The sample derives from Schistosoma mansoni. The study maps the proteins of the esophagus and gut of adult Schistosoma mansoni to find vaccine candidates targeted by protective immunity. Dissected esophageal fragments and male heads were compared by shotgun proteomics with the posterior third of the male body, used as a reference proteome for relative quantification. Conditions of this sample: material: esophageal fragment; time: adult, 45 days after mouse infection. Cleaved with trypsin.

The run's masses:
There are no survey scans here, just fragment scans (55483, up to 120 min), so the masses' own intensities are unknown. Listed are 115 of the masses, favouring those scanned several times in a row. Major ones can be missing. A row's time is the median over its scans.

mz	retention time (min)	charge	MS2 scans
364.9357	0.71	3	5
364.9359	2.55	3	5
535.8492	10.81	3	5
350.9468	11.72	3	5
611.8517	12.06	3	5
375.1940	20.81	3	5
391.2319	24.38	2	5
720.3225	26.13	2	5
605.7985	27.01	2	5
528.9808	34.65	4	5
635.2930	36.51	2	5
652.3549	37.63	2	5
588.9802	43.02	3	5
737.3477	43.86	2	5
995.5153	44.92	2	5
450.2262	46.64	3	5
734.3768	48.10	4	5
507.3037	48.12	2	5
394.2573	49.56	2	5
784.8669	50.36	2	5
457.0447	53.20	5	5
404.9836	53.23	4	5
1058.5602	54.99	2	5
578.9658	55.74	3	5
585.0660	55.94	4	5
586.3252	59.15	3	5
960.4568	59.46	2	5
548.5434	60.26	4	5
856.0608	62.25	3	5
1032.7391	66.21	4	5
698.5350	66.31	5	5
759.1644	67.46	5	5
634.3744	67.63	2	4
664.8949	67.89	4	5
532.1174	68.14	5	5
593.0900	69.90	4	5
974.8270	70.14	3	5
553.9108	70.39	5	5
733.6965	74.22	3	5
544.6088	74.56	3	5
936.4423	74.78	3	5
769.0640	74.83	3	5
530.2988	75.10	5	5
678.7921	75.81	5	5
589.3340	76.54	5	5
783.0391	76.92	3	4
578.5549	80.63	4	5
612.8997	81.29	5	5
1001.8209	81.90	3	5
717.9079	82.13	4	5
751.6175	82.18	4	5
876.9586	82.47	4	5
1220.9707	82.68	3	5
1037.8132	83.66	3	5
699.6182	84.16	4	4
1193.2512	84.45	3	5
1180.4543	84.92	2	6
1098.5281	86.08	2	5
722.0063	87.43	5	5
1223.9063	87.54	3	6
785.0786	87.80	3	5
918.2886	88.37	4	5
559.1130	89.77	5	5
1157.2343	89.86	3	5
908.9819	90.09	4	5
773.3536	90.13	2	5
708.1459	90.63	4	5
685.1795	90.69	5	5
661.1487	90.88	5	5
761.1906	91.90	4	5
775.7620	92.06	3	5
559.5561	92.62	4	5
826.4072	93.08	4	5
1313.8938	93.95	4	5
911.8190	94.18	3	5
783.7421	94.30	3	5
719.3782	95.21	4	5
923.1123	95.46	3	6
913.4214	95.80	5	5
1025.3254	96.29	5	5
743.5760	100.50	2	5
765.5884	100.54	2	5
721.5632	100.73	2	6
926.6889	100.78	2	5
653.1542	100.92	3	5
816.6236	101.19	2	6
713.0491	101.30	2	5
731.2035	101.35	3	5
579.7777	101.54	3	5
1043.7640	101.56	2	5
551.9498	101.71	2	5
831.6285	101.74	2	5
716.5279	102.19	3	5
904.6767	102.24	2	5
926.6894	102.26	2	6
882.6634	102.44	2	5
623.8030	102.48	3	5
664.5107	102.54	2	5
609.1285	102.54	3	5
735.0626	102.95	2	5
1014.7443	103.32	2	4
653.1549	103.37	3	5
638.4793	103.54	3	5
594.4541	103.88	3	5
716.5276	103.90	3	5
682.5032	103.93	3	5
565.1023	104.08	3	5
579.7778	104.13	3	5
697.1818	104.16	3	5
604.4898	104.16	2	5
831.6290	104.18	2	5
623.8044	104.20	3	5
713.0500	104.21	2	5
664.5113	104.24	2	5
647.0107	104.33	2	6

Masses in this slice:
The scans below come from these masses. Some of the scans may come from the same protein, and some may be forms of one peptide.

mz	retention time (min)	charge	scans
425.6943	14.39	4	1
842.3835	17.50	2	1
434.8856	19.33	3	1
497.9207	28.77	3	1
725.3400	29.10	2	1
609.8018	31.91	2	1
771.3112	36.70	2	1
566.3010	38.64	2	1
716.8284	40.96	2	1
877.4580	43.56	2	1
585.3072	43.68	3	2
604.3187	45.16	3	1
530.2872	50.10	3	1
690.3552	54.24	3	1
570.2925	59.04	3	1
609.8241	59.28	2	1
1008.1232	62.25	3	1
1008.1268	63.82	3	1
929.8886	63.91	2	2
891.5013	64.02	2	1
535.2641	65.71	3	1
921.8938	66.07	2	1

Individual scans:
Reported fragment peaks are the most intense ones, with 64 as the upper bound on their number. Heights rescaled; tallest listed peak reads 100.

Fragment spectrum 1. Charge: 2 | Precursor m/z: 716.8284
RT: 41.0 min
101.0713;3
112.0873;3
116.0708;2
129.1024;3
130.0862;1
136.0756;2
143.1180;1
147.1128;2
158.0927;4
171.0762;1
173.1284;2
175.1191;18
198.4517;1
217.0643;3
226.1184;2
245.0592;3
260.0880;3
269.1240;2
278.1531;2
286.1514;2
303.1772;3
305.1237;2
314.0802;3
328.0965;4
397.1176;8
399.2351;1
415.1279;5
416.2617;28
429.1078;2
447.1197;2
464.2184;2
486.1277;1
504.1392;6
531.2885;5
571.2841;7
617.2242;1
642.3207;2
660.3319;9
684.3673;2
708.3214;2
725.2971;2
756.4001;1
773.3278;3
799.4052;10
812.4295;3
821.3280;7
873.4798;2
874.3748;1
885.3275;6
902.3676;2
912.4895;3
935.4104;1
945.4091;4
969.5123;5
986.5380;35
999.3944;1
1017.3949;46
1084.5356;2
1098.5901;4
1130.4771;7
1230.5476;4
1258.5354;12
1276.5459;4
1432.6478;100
Peptide call: C(+39.99)TSDGLREDLQR
Assignment confidence: 75%
Assignments:
101.0713 immonium Q
112.0873 immonium R-NH3
158.0927 y1-NH3
175.1191 y1
217.0643 a2
245.0592 b2
260.0880 SDG internal
286.1514 y2-NH3
303.1772 y2
314.0802 b3-H2O
399.2351 y3-NH3
416.2617 y3
429.1078 b4-H2O
447.1197 b4
486.1277 b5-H2O
504.1392 b5
531.2885 y4
617.2242 b6
642.3207 y5-H2O
660.3319 y5
708.3214 precursor-NH3²⁺
773.3278 b7
799.4052 y6-NH3
874.3748 a8
902.3676 b8
912.4895 y7-NH3
969.5123 y8-NH3
986.5380 y8
1017.3949 b9
1084.5356 y9-NH3
1130.4771 b10
1230.5476 a11
1258.5354 b11
1432.6478 precursor

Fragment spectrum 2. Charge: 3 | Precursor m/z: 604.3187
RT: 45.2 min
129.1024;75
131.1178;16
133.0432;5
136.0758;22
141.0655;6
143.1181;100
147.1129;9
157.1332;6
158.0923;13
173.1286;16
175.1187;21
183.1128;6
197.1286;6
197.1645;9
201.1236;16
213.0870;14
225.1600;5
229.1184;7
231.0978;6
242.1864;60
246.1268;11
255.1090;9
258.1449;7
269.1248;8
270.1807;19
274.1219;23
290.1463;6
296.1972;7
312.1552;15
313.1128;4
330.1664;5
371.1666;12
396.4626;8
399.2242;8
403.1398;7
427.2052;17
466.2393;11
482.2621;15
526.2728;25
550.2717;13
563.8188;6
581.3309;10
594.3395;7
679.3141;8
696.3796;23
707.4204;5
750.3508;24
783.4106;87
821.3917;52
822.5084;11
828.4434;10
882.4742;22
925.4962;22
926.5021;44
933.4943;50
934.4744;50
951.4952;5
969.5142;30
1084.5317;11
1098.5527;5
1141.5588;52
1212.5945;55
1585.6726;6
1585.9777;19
Peptide call: (+57.02)-LVETVAGDSVSGIVHDR
Assignment confidence: 35%
Assignments:
143.1181 a1
158.0923 y1-NH3
173.1286 TV-CO internal
175.1187 y1
183.1128 TV-H2O internal
201.1236 TV internal
213.0870 ET-H2O internal
229.1184 VE internal
231.0978 ET internal
242.1864 a2
258.1449 SGI internal
270.1807 b2
290.1463 y2
312.1552 VET-H2O internal
330.1664 VET internal
399.2242 b3
427.2052 y3
482.2621 b4-H2O
526.2728 y4
581.3309 b5-H2O
696.3796 y6
783.4106 y7
882.4742 y8
951.4952 y9-H2O
969.5142 y9
1084.5317 y10
1141.5588 y11
1212.5945 y12

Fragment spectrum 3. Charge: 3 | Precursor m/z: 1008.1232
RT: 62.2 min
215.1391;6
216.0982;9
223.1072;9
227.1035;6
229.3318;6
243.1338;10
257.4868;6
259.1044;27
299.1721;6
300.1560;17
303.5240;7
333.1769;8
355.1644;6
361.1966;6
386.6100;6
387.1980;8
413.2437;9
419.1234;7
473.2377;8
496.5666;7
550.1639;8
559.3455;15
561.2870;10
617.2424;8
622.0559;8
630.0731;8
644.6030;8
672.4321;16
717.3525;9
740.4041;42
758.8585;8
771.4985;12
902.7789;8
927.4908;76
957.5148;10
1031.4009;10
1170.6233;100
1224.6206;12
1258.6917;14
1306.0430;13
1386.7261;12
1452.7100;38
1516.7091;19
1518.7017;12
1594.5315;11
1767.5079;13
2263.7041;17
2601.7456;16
Peptide call: LGELEGVMMC(+57.02)EEKPMDVM(+15.99)PLSSGVPDR
Assignment confidence: 35%
Runners-up: LGELEGVMMC(+57.02)EEKPM(+15.99)DVMPLSSGVPDR [25%]
The fragments leave the site open.
Assignments for the first candidate:
300.1560 b3
387.1980 y3
413.2437 b4
419.1234 C(+57.02)EE internal
550.1639 MC(+57.02)EE internal
717.3525 y7
758.8585 y14²⁺
927.4908 y9
1224.6206 y12-CH4SO
1452.7100 y14-CH4SO
1516.7091 y14

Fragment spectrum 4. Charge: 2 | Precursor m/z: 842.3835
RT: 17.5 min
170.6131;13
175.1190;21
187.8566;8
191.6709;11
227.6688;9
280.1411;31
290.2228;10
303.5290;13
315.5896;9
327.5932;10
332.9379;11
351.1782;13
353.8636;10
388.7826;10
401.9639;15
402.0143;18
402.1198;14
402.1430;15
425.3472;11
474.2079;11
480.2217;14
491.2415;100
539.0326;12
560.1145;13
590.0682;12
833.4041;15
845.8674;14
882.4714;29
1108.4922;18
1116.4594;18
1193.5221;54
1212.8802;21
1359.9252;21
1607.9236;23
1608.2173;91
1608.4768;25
Peptide call: AAHAEANADRADMANR
Assignment confidence: 90%
Assignments:
175.1190 y1
280.1411 b3
351.1782 b4
480.2217 b5
491.2415 y4
833.4041 y7
1193.5221 b12

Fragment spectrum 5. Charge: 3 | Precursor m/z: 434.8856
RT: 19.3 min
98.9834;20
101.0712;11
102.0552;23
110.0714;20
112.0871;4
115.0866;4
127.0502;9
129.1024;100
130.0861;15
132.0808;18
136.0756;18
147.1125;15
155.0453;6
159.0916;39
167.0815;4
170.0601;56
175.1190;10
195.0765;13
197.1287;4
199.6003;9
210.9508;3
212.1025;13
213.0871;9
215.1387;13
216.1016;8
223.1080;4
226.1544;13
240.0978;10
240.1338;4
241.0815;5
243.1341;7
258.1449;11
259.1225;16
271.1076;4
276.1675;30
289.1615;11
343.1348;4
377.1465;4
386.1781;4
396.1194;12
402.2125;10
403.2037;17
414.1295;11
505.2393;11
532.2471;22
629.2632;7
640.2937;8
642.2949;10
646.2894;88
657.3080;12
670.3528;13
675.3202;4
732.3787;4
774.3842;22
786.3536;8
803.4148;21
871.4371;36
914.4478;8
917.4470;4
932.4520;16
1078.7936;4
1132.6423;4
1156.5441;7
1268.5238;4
Peptide call: QELEAYRHEK
Assignment confidence: 90%
Assignments:
101.0712 a1
102.0552 immonium E
110.0714 immonium H
112.0871 immonium R-NH3
129.1024 y1-H2O
130.0861 y1-NH3
136.0756 immonium Y
147.1125 y1
240.0978 b2-H2O
241.0815 b2-NH3
258.1449 y2-H2O
402.2125 y6²⁺
505.2393 b8-H2O²⁺
732.3787 y5
803.4148 y6
914.4478 y7-H2O
932.4520 y7
1156.5441 b9
Probable second peptide in the scan: WEDPKNENGGR [z=3] - y1 175.1190, y3 289.1615, y4 403.2037, y5 532.2471, y6 646.2894, y7 774.3842, y8 871.4371

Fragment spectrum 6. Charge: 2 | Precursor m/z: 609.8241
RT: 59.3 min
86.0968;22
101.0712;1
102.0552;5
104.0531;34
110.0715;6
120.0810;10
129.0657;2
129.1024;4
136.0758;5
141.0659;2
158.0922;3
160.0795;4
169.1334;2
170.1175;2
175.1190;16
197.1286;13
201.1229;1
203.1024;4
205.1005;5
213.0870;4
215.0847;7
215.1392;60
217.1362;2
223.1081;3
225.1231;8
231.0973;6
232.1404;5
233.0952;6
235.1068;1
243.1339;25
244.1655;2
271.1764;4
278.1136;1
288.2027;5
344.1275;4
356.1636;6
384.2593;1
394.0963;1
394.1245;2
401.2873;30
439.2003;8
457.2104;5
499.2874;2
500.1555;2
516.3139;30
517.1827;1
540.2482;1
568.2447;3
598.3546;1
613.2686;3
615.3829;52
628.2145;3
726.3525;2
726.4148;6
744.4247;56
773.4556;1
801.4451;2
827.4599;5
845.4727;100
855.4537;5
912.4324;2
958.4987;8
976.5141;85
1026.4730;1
Peptide call: ELMTEVDLLR
Assignment confidence: 99%
Assignments:
86.0968 immonium L/I
102.0552 a1
104.0531 immonium M
158.0922 y1-NH3
175.1190 y1
203.1024 TE-CO internal
205.1005 MT-CO internal
213.0870 TE-H2O internal
215.0847 MT-H2O internal
215.1392 a2
225.1231 b2-H2O
231.0973 TE internal
233.0952 MT internal
243.1339 b2
271.1764 y2-NH3
288.2027 y2
356.1636 b3-H2O
384.2593 y3-NH3
401.2873 y3
457.2104 b4-H2O
499.2874 y4-NH3
516.3139 y4
598.3546 y5-NH3
615.3829 y5
726.4148 y6-H2O
744.4247 y6
827.4599 y7-H2O
845.4727 y7
958.4987 y8-H2O
976.5141 y8

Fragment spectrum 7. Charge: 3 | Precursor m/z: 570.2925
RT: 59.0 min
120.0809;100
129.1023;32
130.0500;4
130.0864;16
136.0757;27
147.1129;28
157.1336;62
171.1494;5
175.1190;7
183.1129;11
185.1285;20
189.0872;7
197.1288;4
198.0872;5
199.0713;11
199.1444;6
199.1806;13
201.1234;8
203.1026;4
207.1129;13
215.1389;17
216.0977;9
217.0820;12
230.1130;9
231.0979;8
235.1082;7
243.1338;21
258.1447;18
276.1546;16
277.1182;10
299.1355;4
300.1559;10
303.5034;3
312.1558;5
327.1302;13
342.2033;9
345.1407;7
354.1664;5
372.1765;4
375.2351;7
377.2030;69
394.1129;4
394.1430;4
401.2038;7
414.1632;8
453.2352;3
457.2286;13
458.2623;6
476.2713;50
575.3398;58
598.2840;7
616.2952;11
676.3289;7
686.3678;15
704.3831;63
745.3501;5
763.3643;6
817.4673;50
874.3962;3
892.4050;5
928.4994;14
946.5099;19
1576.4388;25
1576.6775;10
Peptide call: ALDTQSFELEVVTEK
Assignment confidence: 99%
Assignments:
120.0809 immonium F
129.1023 y1-H2O
130.0864 y1-NH3
147.1129 y1
157.1336 a2
171.1494 VV-CO internal
183.1129 VT-H2O internal
185.1285 b2
189.0872 DT-CO internal
198.0872 QS-H2O internal
199.0713 DT-H2O internal
199.1444 VV internal
201.1234 VT internal
203.1026 TE-CO internal
207.1129 SF-CO internal
215.1389 EL-CO internal
216.0977 QS internal
217.0820 DT internal
230.1130 TQ internal
231.0979 TE internal
235.1082 SF internal
243.1338 EL internal
258.1447 y2-H2O
276.1546 y2
277.1182 FE internal
300.1559 b3
327.1302 DTQ-H2O internal
342.2033 LEV internal
345.1407 DTQ internal
354.1664 ELE-H2O internal
372.1765 ELE internal
377.2030 y3
401.2038 b4
458.2623 y4-H2O
476.2713 y4
575.3398 y5
598.2840 b6-H2O
616.2952 b6
686.3678 y6-H2O
704.3831 y6
745.3501 b7-H2O
763.3643 b7
817.4673 y7
874.3962 b8-H2O
892.4050 b8
928.4994 y8-H2O
946.5099 y8

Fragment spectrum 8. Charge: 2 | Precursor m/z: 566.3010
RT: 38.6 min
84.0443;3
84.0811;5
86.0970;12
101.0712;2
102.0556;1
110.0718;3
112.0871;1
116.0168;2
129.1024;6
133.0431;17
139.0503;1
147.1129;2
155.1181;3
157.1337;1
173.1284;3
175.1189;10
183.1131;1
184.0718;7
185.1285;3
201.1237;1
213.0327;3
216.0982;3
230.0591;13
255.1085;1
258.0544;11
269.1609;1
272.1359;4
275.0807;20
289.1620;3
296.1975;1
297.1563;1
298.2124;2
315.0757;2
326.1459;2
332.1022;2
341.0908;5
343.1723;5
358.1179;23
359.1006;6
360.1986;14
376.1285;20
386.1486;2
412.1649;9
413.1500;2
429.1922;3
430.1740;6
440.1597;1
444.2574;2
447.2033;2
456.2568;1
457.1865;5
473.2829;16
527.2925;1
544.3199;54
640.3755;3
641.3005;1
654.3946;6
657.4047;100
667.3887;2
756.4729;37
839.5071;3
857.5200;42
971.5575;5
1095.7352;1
Peptide call: C(+57.02)NTVLAIANR
Assignment confidence: 99%
Assignments:
86.0970 immonium L/I
112.0871 immonium R-NH3
133.0431 a1
157.1337 LA-CO internal
173.1284 TV-CO internal
175.1189 y1
183.1131 TV-H2O internal
185.1285 LA internal
201.1237 TV internal
216.0982 NT internal
258.0544 b2-NH3
272.1359 y2-NH3
275.0807 b2
289.1620 y2
298.2124 LAI internal
343.1723 y3-NH3
358.1179 b3-H2O
359.1006 b3-NH3
360.1986 y3
376.1285 b3
456.2568 y4-NH3
457.1865 b4-H2O
473.2829 y4
527.2925 y5-NH3
544.3199 y5
640.3755 y6-NH3
657.4047 y6
756.4729 y7
839.5071 y8-H2O
857.5200 y8
971.5575 y9

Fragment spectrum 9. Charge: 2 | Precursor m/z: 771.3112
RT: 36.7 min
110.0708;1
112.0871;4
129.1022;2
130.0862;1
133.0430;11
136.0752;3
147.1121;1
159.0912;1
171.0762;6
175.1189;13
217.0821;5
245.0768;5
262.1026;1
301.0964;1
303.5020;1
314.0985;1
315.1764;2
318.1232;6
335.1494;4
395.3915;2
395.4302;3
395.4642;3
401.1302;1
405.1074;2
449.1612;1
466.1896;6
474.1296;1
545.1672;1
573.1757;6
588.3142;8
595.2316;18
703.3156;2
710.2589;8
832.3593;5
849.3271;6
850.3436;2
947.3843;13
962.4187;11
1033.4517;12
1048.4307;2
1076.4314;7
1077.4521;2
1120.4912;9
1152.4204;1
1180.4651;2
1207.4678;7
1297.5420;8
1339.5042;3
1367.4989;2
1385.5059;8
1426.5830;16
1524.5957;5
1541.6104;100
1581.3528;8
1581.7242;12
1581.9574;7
Peptide call: DEC(+57.02)SALRDEMC(+57.02)R
Assignment confidence: 99%
Assignments:
112.0871 immonium R-NH3
133.0430 immonium C(cam)
175.1189 y1
217.0821 a2
245.0768 b2
318.1232 y2-NH3
335.1494 y2
405.1074 b3
449.1612 y3-NH3
466.1896 y3
474.1296 b4-H2O
545.1672 b5-H2O
595.2316 y4
710.2589 y5
832.3593 b7
849.3271 y6-NH3
947.3843 b8
962.4187 y7-NH3
1033.4517 y8-NH3
1048.4307 a9
1076.4314 b9
1120.4912 y9-NH3
1207.4678 b10
1297.5420 y10
1339.5042 a11
1367.4989 b11
1426.5830 y11
1541.6104 precursor

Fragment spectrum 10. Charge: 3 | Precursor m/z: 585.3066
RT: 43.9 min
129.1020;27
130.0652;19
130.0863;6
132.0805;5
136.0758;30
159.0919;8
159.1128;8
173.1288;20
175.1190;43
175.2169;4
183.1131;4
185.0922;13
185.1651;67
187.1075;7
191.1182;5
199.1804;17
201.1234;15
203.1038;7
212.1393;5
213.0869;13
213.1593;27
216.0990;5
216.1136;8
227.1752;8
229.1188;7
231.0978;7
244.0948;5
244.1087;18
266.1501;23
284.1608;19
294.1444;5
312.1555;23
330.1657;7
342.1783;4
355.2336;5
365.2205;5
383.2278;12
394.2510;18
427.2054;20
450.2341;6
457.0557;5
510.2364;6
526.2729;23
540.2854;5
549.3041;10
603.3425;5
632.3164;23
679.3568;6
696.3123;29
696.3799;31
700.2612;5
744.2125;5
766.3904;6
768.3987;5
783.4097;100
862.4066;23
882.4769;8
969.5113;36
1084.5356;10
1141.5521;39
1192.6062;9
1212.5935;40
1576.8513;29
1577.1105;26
Peptide call: LVETVAGDSVSGIVHDR
Assignment confidence: 99%
Assignments:
159.1128 SV-CO internal
173.1288 TV-CO internal
175.1190 y1
183.1131 TV-H2O internal
185.1651 a2
187.1075 SV internal
201.1234 TV internal
203.1038 ET-CO internal
213.0869 ET-H2O internal
213.1593 b2
229.1188 VE internal
231.0978 ET internal
244.0948 AGD internal
312.1555 VET-H2O internal
330.1657 VET internal
427.2054 y3
526.2729 y4
679.3568 y6-NH3
696.3799 y6
766.3904 y7-NH3
783.4097 y7
882.4769 y8
969.5113 y9
1084.5356 y10
1141.5521 y11
1212.5935 y12

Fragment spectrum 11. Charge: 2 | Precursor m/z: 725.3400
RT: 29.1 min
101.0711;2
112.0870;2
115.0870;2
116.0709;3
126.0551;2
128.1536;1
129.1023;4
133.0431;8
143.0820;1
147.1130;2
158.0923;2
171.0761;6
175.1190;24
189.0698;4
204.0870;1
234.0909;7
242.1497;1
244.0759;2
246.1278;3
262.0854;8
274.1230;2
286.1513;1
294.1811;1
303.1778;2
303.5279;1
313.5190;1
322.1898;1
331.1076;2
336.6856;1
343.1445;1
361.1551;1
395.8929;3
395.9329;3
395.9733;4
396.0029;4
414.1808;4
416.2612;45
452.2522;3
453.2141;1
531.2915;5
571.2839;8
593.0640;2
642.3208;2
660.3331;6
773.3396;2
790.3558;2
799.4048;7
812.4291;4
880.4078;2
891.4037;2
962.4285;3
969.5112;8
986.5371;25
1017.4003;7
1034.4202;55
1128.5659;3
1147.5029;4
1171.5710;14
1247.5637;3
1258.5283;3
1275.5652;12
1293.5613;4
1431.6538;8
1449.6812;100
Peptide call: C(+57.02)TSDGLREDLQR
Assignment confidence: 99%
Assignments:
101.0711 immonium Q
112.0870 immonium R-NH3
133.0431 a1
158.0923 y1-NH3
175.1190 y1
234.0909 a2
242.1497 LQ internal
244.0759 b2-H2O
262.0854 b2
286.1513 y2-NH3
303.1778 y2
331.1076 b3-H2O
416.2612 y3
531.2915 y4
642.3208 y5-H2O
660.3331 y5
790.3558 b7
799.4048 y6-NH3
969.5112 y8-NH3
986.5371 y8
1017.4003 b9-NH3
1034.4202 b9
1147.5029 b10
1171.5710 y10-NH3
1247.5637 a11
1258.5283 b11-NH3
1275.5652 b11
1449.6812 precursor

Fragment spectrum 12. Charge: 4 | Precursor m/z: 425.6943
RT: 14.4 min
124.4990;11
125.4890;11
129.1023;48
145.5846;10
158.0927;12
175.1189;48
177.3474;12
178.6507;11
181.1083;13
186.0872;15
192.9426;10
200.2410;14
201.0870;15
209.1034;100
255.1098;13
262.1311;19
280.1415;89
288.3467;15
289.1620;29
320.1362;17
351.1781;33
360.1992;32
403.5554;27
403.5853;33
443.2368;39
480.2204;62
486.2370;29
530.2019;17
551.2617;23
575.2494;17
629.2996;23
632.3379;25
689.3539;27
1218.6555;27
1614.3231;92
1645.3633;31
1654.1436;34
Relative to scan 4, the neutral mass is about 16.00 Da heavier. The peaks in common include scan 4's b3, b4, b5 and y1.
Peptide call: AAHAEANADRADM(+15.99)ANR
Assignment confidence: 90%
Assignments:
158.0927 y1-NH3
175.1189 y1
262.1311 b3-H2O
280.1415 b3
289.1620 y2
351.1781 b4
360.1992 y3
443.2368 y4-CH4SO
480.2204 b5
551.2617 b6
629.2996 y6-CH4SO

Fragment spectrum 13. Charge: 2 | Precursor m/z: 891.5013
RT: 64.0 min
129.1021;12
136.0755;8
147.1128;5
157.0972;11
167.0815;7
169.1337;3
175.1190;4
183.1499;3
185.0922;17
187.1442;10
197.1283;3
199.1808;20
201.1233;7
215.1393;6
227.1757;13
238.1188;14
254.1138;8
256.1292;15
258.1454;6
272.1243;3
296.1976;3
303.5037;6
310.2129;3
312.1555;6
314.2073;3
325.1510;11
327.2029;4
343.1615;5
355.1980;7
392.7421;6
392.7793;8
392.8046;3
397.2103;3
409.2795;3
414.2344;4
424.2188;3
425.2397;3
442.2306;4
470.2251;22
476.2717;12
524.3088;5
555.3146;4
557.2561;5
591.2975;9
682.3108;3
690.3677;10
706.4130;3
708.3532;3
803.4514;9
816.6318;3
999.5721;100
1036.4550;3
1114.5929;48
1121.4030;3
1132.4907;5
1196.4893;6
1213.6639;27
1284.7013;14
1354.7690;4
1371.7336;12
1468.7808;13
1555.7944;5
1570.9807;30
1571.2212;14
Peptide call: LLSPSAVDPVIVDSIEK
Assignment confidence: 99%
Assignments:
129.1021 y1-H2O
147.1128 y1
157.0972 SP-CO internal
167.0815 SP-H2O internal
169.1337 PV-CO internal
185.0922 SP internal
197.1283 PV internal
199.1808 a2
201.1233 LS internal
227.1757 b2
238.1188 PSA-H2O internal
254.1138 SPS-H2O internal
256.1292 PSA internal
258.1454 y2-H2O
272.1243 SPS internal
296.1976 b3-H2O
310.2129 PVI internal
312.1555 VDP internal
314.2073 b3
343.1615 SPSA internal
355.1980 PSAV internal
409.2795 PVIV internal
425.2397 DPVI internal
470.2251 PSAVD internal
476.2717 y4
524.3088 PVIVD internal
591.2975 y5
690.3677 y6
803.4514 y7
999.5721 y9
1114.5929 y10
1213.6639 y11
1284.7013 y12
1371.7336 y13
1468.7808 y14

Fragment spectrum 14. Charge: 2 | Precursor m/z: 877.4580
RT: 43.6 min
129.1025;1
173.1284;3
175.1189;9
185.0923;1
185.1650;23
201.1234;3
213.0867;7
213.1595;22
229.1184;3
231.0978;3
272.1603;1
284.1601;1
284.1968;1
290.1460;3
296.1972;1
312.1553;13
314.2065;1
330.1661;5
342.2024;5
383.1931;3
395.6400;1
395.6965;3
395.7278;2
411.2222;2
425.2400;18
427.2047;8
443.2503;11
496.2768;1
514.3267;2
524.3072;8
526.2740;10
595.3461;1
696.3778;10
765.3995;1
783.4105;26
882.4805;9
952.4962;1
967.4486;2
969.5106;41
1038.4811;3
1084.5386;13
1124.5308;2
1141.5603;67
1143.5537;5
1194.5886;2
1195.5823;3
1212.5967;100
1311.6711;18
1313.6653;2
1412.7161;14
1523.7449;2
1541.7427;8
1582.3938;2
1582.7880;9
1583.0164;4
The same neutral mass as scan 10, in a different charge state and at about the same time. The peaks in common include that scan's y4, y6, y7, y8, y9, y10, y11 and y12.
Peptide call: LVETVAGDSVSGIVHDR
Assignment confidence: 99%
Assignments:
173.1284 TV-CO internal
175.1189 y1
185.1650 a2
201.1234 TV internal
213.0867 ET-H2O internal
213.1595 b2
229.1184 VE internal
231.0978 ET internal
272.1603 TVA internal
290.1460 y2
312.1553 VET-H2O internal
314.2065 a3
330.1661 VET internal
342.2024 b3
425.2400 b4-H2O
427.2047 y3
443.2503 b4
524.3072 b5-H2O
526.2740 y4
595.3461 b6-H2O
696.3778 y6
765.3995 y7-H2O
783.4105 y7
882.4805 y8
969.5106 y9
1084.5386 y10
1124.5308 y11-NH3
1141.5603 y11
1194.5886 y12-H2O
1212.5967 y12
1311.6711 y13
1412.7161 y14
1523.7449 y15-H2O
1541.7427 y15

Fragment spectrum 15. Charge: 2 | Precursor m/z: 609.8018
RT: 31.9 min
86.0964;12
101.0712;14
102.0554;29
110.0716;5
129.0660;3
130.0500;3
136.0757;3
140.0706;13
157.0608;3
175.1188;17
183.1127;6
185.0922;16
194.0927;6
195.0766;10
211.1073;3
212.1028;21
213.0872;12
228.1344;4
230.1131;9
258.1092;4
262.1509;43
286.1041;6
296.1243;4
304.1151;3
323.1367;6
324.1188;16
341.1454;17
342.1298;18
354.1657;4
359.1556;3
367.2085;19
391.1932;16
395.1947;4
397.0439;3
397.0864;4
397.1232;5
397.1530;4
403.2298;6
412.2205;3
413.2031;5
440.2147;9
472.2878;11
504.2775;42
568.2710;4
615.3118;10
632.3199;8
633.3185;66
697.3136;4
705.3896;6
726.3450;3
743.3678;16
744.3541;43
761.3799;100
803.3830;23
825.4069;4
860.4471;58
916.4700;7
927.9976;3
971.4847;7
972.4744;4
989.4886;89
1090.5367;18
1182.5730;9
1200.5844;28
Peptide call: QTEVQELESR
Assignment confidence: 99%
Assignments:
86.0964 immonium L/I
101.0712 a1
102.0554 immonium E
175.1188 y1
212.1028 b2-H2O
213.0872 b2-NH3
228.1344 VQ internal
230.1131 b2
258.1092 QE internal
262.1509 y2
341.1454 b3-H2O
342.1298 b3-NH3
359.1556 b3
391.1932 y3
440.2147 b4-H2O
504.2775 y4
568.2710 b5-H2O
615.3118 y5-H2O
633.3185 y5
697.3136 b6-H2O
743.3678 y6-H2O
744.3541 y6-NH3
761.3799 y6
860.4471 y7
971.4847 y8-H2O
989.4886 y8
1090.5367 y9
Probable second peptide in the scan: SSELGNC(+57.02)PSLR [z=2] - b3 304.1151, y4 472.2878, y5 632.3199, y7 803.3830, y8 916.4700

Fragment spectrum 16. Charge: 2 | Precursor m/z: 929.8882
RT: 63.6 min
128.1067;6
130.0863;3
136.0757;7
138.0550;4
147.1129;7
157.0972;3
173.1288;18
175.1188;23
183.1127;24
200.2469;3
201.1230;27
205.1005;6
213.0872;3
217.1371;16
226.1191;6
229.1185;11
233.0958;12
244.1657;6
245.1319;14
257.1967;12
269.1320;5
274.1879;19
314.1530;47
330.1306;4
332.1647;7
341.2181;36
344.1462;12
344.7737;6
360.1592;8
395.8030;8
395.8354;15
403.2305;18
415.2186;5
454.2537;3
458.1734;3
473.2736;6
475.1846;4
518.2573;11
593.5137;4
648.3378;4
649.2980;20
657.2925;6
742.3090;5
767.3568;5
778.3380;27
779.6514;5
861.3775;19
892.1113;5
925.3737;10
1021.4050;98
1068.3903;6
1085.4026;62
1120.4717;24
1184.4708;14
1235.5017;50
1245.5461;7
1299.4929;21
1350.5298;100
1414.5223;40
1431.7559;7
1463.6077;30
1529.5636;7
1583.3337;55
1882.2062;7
Peptide call: VTMLDDVC(+57.02)M(+15.99)EMDEVR
Assignment confidence: 99%
Assignments:
173.1288 a2
175.1188 y1
183.1127 b2-H2O
201.1230 b2
274.1879 y2
314.1530 b3-H2O
330.1306 DDV internal
332.1647 b3
344.1462 LDD internal
360.1592 MLD internal
403.2305 y3
475.1846 MLDD internal
518.2573 y4
649.2980 y5
657.2925 b6-H2O
778.3380 y6
861.3775 y7-CH4SO
925.3737 y7
1021.4050 y8-CH4SO
1068.3903 y8-NH3
1085.4026 y8
1120.4717 y9-CH4SO
1184.4708 y9
1235.5017 y10-CH4SO
1299.4929 y10
1350.5298 y11-CH4SO
1414.5223 y11
1463.6077 y12-CH4SO

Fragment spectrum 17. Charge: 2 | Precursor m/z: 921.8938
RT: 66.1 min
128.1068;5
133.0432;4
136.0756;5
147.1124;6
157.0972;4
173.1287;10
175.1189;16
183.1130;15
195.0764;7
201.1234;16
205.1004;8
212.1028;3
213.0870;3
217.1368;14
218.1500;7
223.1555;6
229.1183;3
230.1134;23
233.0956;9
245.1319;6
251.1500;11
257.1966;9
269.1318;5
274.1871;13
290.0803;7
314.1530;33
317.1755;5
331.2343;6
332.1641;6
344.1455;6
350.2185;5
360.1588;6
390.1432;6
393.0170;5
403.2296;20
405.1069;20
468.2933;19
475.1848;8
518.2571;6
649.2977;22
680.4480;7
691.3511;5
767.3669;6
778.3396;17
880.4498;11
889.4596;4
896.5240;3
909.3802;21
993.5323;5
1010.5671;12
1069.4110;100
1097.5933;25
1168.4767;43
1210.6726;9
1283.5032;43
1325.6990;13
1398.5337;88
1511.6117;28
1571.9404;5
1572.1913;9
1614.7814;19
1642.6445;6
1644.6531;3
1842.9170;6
Against scan 16, this peptide measures about 15.99 Da lighter. Shared peaks include scan 16's b2, b3, y1, y2, y3, y4, y5 and y6. Moved by the same mass: scan 16's y7 to 909.3802, y8 to 1069.4110, y9 to 1168.4767, y10 to 1283.5032, y11 to 1398.5337.
Peptide call: VTMLDDVC(+57.02)MEMDEVR
Assignment confidence: 99%
Assignments:
133.0432 immonium C(cam)
173.1287 a2
175.1189 y1
183.1130 b2-H2O
201.1234 b2
205.1004 TM-CO internal
217.1368 ML-CO internal
229.1183 LD internal
233.0956 TM internal
245.1319 ML internal
274.1871 y2
314.1530 b3-H2O
332.1641 b3
344.1455 LDD internal
360.1588 MLD internal
403.2296 y3
475.1848 MLDD internal
518.2571 y4
649.2977 y5
778.3396 y6
909.3802 y7
1069.4110 y8
1168.4767 y9
1283.5032 y10
1398.5337 y11
1511.6117 y12
1642.6445 y13

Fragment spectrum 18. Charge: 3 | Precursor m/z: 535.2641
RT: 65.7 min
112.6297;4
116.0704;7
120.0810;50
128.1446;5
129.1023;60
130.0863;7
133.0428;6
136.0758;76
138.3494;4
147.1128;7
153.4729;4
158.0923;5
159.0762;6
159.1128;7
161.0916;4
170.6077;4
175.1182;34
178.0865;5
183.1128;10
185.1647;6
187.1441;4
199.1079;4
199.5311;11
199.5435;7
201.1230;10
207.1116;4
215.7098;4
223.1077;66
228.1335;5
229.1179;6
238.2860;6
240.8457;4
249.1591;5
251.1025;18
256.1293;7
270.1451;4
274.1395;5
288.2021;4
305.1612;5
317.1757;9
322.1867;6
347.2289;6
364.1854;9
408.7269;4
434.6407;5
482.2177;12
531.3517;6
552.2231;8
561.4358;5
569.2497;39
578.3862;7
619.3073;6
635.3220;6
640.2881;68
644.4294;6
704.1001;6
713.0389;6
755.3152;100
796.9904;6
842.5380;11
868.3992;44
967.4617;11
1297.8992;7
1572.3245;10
Peptide call: SYISSVVLDASC(+57.02)FR
Assignment confidence: 99%
Assignments:
120.0810 immonium F
133.0428 immonium C(cam)
136.0758 immonium Y
158.0923 y1-NH3
159.0762 AS internal
175.1182 y1
183.1128 IS-H2O internal
201.1230 IS internal
223.1077 a2
229.1179 LD internal
251.1025 b2
256.1293 SSV-H2O internal
274.1395 SSV internal
305.1612 y2-NH3
322.1867 y2
364.1854 b3
482.2177 y3
552.2231 y4-NH3
569.2497 y4
619.3073 b6-H2O
640.2881 y5
755.3152 y6
868.3992 y7
967.4617 y8

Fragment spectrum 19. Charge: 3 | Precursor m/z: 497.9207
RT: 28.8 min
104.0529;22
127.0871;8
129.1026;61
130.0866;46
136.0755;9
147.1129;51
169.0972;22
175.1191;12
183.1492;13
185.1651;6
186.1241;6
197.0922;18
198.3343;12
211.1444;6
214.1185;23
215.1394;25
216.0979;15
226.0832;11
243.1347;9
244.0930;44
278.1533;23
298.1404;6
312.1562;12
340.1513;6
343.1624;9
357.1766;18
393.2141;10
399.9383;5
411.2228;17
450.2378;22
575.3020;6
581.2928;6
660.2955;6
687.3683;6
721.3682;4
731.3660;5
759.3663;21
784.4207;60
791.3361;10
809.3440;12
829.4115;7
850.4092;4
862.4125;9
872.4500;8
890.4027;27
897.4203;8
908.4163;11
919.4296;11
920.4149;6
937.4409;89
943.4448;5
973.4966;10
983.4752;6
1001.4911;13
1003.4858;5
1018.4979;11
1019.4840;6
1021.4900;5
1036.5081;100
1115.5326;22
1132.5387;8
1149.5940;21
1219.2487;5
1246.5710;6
Peptide call: VNEIVSERDTAMK
Assignment confidence: 99%
Assignments:
104.0529 immonium M
129.1026 y1-H2O
130.0866 y1-NH3
147.1129 y1
186.1241 a2
197.0922 b2-NH3
214.1185 b2
215.1394 EI-CO internal
216.0979 NE-CO internal
226.0832 NE-H2O internal
243.1347 EI internal
244.0930 NE internal
278.1533 y2
343.1624 b3
357.1766 NEI internal
450.2378 y4
575.3020 y10²⁺
721.3682 y6
850.4092 y7
919.4296 y8-H2O
920.4149 y8-NH3
937.4409 y8
1018.4979 y9-H2O
1019.4840 y9-NH3
1036.5081 y9
1149.5940 y10

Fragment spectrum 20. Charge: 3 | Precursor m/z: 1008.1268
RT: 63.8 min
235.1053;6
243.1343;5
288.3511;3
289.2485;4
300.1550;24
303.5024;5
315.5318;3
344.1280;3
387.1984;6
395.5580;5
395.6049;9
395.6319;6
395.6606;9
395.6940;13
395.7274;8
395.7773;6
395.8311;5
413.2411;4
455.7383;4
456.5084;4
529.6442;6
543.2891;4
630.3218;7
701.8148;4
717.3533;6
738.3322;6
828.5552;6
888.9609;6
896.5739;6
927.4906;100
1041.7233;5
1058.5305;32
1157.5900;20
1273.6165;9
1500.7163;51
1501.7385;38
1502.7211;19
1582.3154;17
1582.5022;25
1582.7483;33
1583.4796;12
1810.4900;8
Peptide call: LGELEGVM(+15.99)MC(+57.02)EEKPMDVMPLSSGVPDR
Assignment confidence: 50%
Runners-up: LGELEGVMM(+15.99)C(+57.02)EEKPMDVMPLSSGVPDR [35%]
The fragments leave the site open.
Assignments for the first candidate:
243.1343 EL internal
300.1550 b3
344.1280 PMD internal
387.1984 y3
413.2411 b4
455.7383 y9-NH3²⁺
543.2891 y5
630.3218 y6
717.3533 y7
927.4906 y9
1058.5305 y10
1157.5900 y11
1500.7163 y14

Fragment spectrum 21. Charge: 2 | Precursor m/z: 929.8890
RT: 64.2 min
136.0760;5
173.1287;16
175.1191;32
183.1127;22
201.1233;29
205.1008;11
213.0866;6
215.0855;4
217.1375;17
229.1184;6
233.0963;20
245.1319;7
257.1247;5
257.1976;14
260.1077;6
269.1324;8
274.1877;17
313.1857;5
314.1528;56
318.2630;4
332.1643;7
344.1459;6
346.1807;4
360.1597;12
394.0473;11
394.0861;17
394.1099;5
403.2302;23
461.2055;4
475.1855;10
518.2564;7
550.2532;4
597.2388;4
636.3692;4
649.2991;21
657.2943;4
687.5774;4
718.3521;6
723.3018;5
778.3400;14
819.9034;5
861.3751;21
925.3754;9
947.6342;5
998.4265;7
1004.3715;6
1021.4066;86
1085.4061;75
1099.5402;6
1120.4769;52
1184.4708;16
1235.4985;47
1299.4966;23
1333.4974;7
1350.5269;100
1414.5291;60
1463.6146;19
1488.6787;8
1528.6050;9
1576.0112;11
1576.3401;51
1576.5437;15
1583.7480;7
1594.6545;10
Same precursor as scan 16. The peaks in common include that scan's y4, y5, y6, y7, y8, y9, y10 and y11.
Peptide call: VTMLDDVC(+57.02)M(+15.99)EMDEVR
Assignment confidence: 99%
Assignments:
173.1287 a2
175.1191 y1
183.1127 b2-H2O
201.1233 b2
274.1877 y2
314.1528 b3-H2O
332.1643 b3
344.1459 LDD internal
346.1807 TML internal
360.1597 MLD internal
403.2302 y3
461.2055 TMLD internal
475.1855 MLDD internal
518.2564 y4
649.2991 y5
657.2943 b6-H2O
778.3400 y6
861.3751 y7-CH4SO
925.3754 y7
1021.4066 y8-CH4SO
1085.4061 y8
1120.4769 y9-CH4SO
1184.4708 y9
1235.4985 y10-CH4SO
1299.4966 y10
1350.5269 y11-CH4SO
1414.5291 y11
1463.6146 y12-CH4SO
1594.6545 y13-CH4SO

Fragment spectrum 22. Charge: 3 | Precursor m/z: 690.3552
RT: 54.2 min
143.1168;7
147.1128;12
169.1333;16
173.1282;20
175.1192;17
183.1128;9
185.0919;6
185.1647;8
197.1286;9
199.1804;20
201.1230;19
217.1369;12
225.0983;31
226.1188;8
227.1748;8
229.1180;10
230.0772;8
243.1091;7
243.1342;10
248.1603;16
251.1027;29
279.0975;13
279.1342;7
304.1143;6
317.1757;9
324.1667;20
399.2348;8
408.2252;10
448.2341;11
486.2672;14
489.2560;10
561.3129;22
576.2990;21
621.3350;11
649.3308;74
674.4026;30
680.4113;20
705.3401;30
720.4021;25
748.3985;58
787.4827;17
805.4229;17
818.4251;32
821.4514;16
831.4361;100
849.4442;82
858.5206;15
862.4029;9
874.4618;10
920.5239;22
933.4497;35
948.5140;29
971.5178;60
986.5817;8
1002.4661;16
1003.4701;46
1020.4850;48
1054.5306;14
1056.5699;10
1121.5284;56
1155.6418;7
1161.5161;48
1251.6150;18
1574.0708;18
Peptide call: RLESYVTVTSDLENDVTK
Assignment confidence: 90%
Assignments:
147.1128 y1
173.1282 VT-CO internal
183.1128 VT-H2O internal
201.1230 VT internal
229.1180 DL internal
230.0772 ND internal
243.1342 LE internal
248.1603 y2
251.1027 SY internal
304.1143 TSD internal
399.2348 b3
486.2672 b4
576.2990 y5
621.3350 a5
649.3308 b5
705.3401 y6
720.4021 a6
748.3985 b6
818.4251 y7
821.4514 a7
831.4361 b7-H2O
849.4442 b7
920.5239 a8
933.4497 y8
948.5140 b8
1002.4661 y9-H2O
1020.4850 y9
1121.5284 y10
1251.6150 b11

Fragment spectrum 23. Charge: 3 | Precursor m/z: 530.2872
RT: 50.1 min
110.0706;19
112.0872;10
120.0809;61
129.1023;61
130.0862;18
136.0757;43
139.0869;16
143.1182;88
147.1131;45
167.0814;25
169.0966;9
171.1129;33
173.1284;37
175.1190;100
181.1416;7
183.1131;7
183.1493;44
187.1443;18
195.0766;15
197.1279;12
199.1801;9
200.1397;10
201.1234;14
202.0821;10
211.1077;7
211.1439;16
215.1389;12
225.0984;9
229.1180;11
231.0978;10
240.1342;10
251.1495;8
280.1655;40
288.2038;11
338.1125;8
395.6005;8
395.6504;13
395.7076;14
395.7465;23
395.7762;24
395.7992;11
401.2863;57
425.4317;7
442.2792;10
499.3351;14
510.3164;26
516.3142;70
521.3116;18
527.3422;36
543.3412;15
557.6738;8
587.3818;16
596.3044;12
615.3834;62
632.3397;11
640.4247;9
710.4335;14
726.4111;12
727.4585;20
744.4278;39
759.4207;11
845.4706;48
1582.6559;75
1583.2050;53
Relative to scan 6, the neutral mass is about 370.21 Da heavier. Recurring here: that scan's y1, y2, y3, y4, y5, y6 and y7.
Peptide call: QNKELMTEVDLLR
Assignment confidence: 90%
Assignments:
112.0872 immonium R-NH3
175.1190 y1
225.0984 b2-H2O
288.2038 y2
401.2863 y3
516.3142 y4
596.3044 b5-NH3
615.3834 y5
726.4111 y6-H2O
744.4278 y6
845.4706 y7

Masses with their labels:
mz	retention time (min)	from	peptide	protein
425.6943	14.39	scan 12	AAHAEANADRADM(+15.99)ANR	Tyrosinase_Cu-bd domain-containing protein (A0A5K4F665)
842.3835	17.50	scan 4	AAHAEANADRADMANR	Tyrosinase_Cu-bd domain-containing protein (A0A5K4F665)
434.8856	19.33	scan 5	QELEAYRHEK	Tyrosinase_Cu-bd domain-containing protein (A0A5K4F665)
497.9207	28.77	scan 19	VNEIVSERDTAMK	Tyrosinase_Cu-bd domain-containing protein (A0A5K4F665)
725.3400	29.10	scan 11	C(+57.02)TSDGLREDLQR	Tyrosinase_Cu-bd domain-containing protein (A0A5K4F665)
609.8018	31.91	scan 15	QTEVQELESR	Tyrosinase_Cu-bd domain-containing protein (A0A5K4F665)
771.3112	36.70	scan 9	DEC(+57.02)SALRDEMC(+57.02)R	Tyrosinase_Cu-bd domain-containing protein (A0A5K4F665)
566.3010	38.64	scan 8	C(+57.02)NTVLAIANR	Tyrosinase_Cu-bd domain-containing protein (A0A5K4F665)
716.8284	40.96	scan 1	C(+39.99)TSDGLREDLQR (uncertain)	Tyrosinase_Cu-bd domain-containing protein (A0A5K4F665), if the peptide is right
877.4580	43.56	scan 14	LVETVAGDSVSGIVHDR	Tyrosinase_Cu-bd domain-containing protein (A0A5K4F665)
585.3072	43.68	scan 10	LVETVAGDSVSGIVHDR	Tyrosinase_Cu-bd domain-containing protein (A0A5K4F665)
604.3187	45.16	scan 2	(+57.02)-LVETVAGDSVSGIVHDR (only a guess)	Tyrosinase_Cu-bd domain-containing protein (A0A5K4F665), if the peptide is right
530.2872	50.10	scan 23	QNKELMTEVDLLR	Tyrosinase_Cu-bd domain-containing protein (A0A5K4F665)
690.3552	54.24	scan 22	RLESYVTVTSDLENDVTK	Tyrosinase_Cu-bd domain-containing protein (A0A5K4F665)
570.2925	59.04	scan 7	ALDTQSFELEVVTEK	Tyrosinase_Cu-bd domain-containing protein (A0A5K4F665)
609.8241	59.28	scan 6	ELMTEVDLLR	Tyrosinase_Cu-bd domain-containing protein (A0A5K4F665)
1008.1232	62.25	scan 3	LGELEGVMMC(+57.02)EEKPMDVM(+15.99)PLSSGVPDR (only a guess)	Tyrosinase_Cu-bd domain-containing protein (A0A5K4F665), if the peptide is right
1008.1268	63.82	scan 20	LGELEGVM(+15.99)MC(+57.02)EEKPMDVMPLSSGVPDR (site uncertain)	Tyrosinase_Cu-bd domain-containing protein (A0A5K4F665)
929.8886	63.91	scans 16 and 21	VTMLDDVC(+57.02)M(+15.99)EMDEVR	Tyrosinase_Cu-bd domain-containing protein (A0A5K4F665)
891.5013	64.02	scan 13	LLSPSAVDPVIVDSIEK	Tyrosinase_Cu-bd domain-containing protein (A0A5K4F665)
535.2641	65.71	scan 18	SYISSVVLDASC(+57.02)FR	Tyrosinase_Cu-bd domain-containing protein (A0A5K4F665)
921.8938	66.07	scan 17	VTMLDDVC(+57.02)MEMDEVR	Tyrosinase_Cu-bd domain-containing protein (A0A5K4F665)

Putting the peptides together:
- Scans 4, 5, 6, 7, 8, 9, 10, 11, 12, 13, 14, 15, 16, 17, 18, 19, 20, 21, 22 and 23: 16 peptides of Tyrosinase_Cu-bd domain-containing protein (A0A5K4F665). These scans cover residues 1453-1462, 1510-1526, 1601-1627, 1641-1653, 1660-1674, 1689-1704, 1741-1767, 1872-1902, 2255-2272, 2414-2423, 2439-2450, 2459-2468 and 2474-2486 of its 7283 residues. Scans 1, 2 and 3 may belong here too.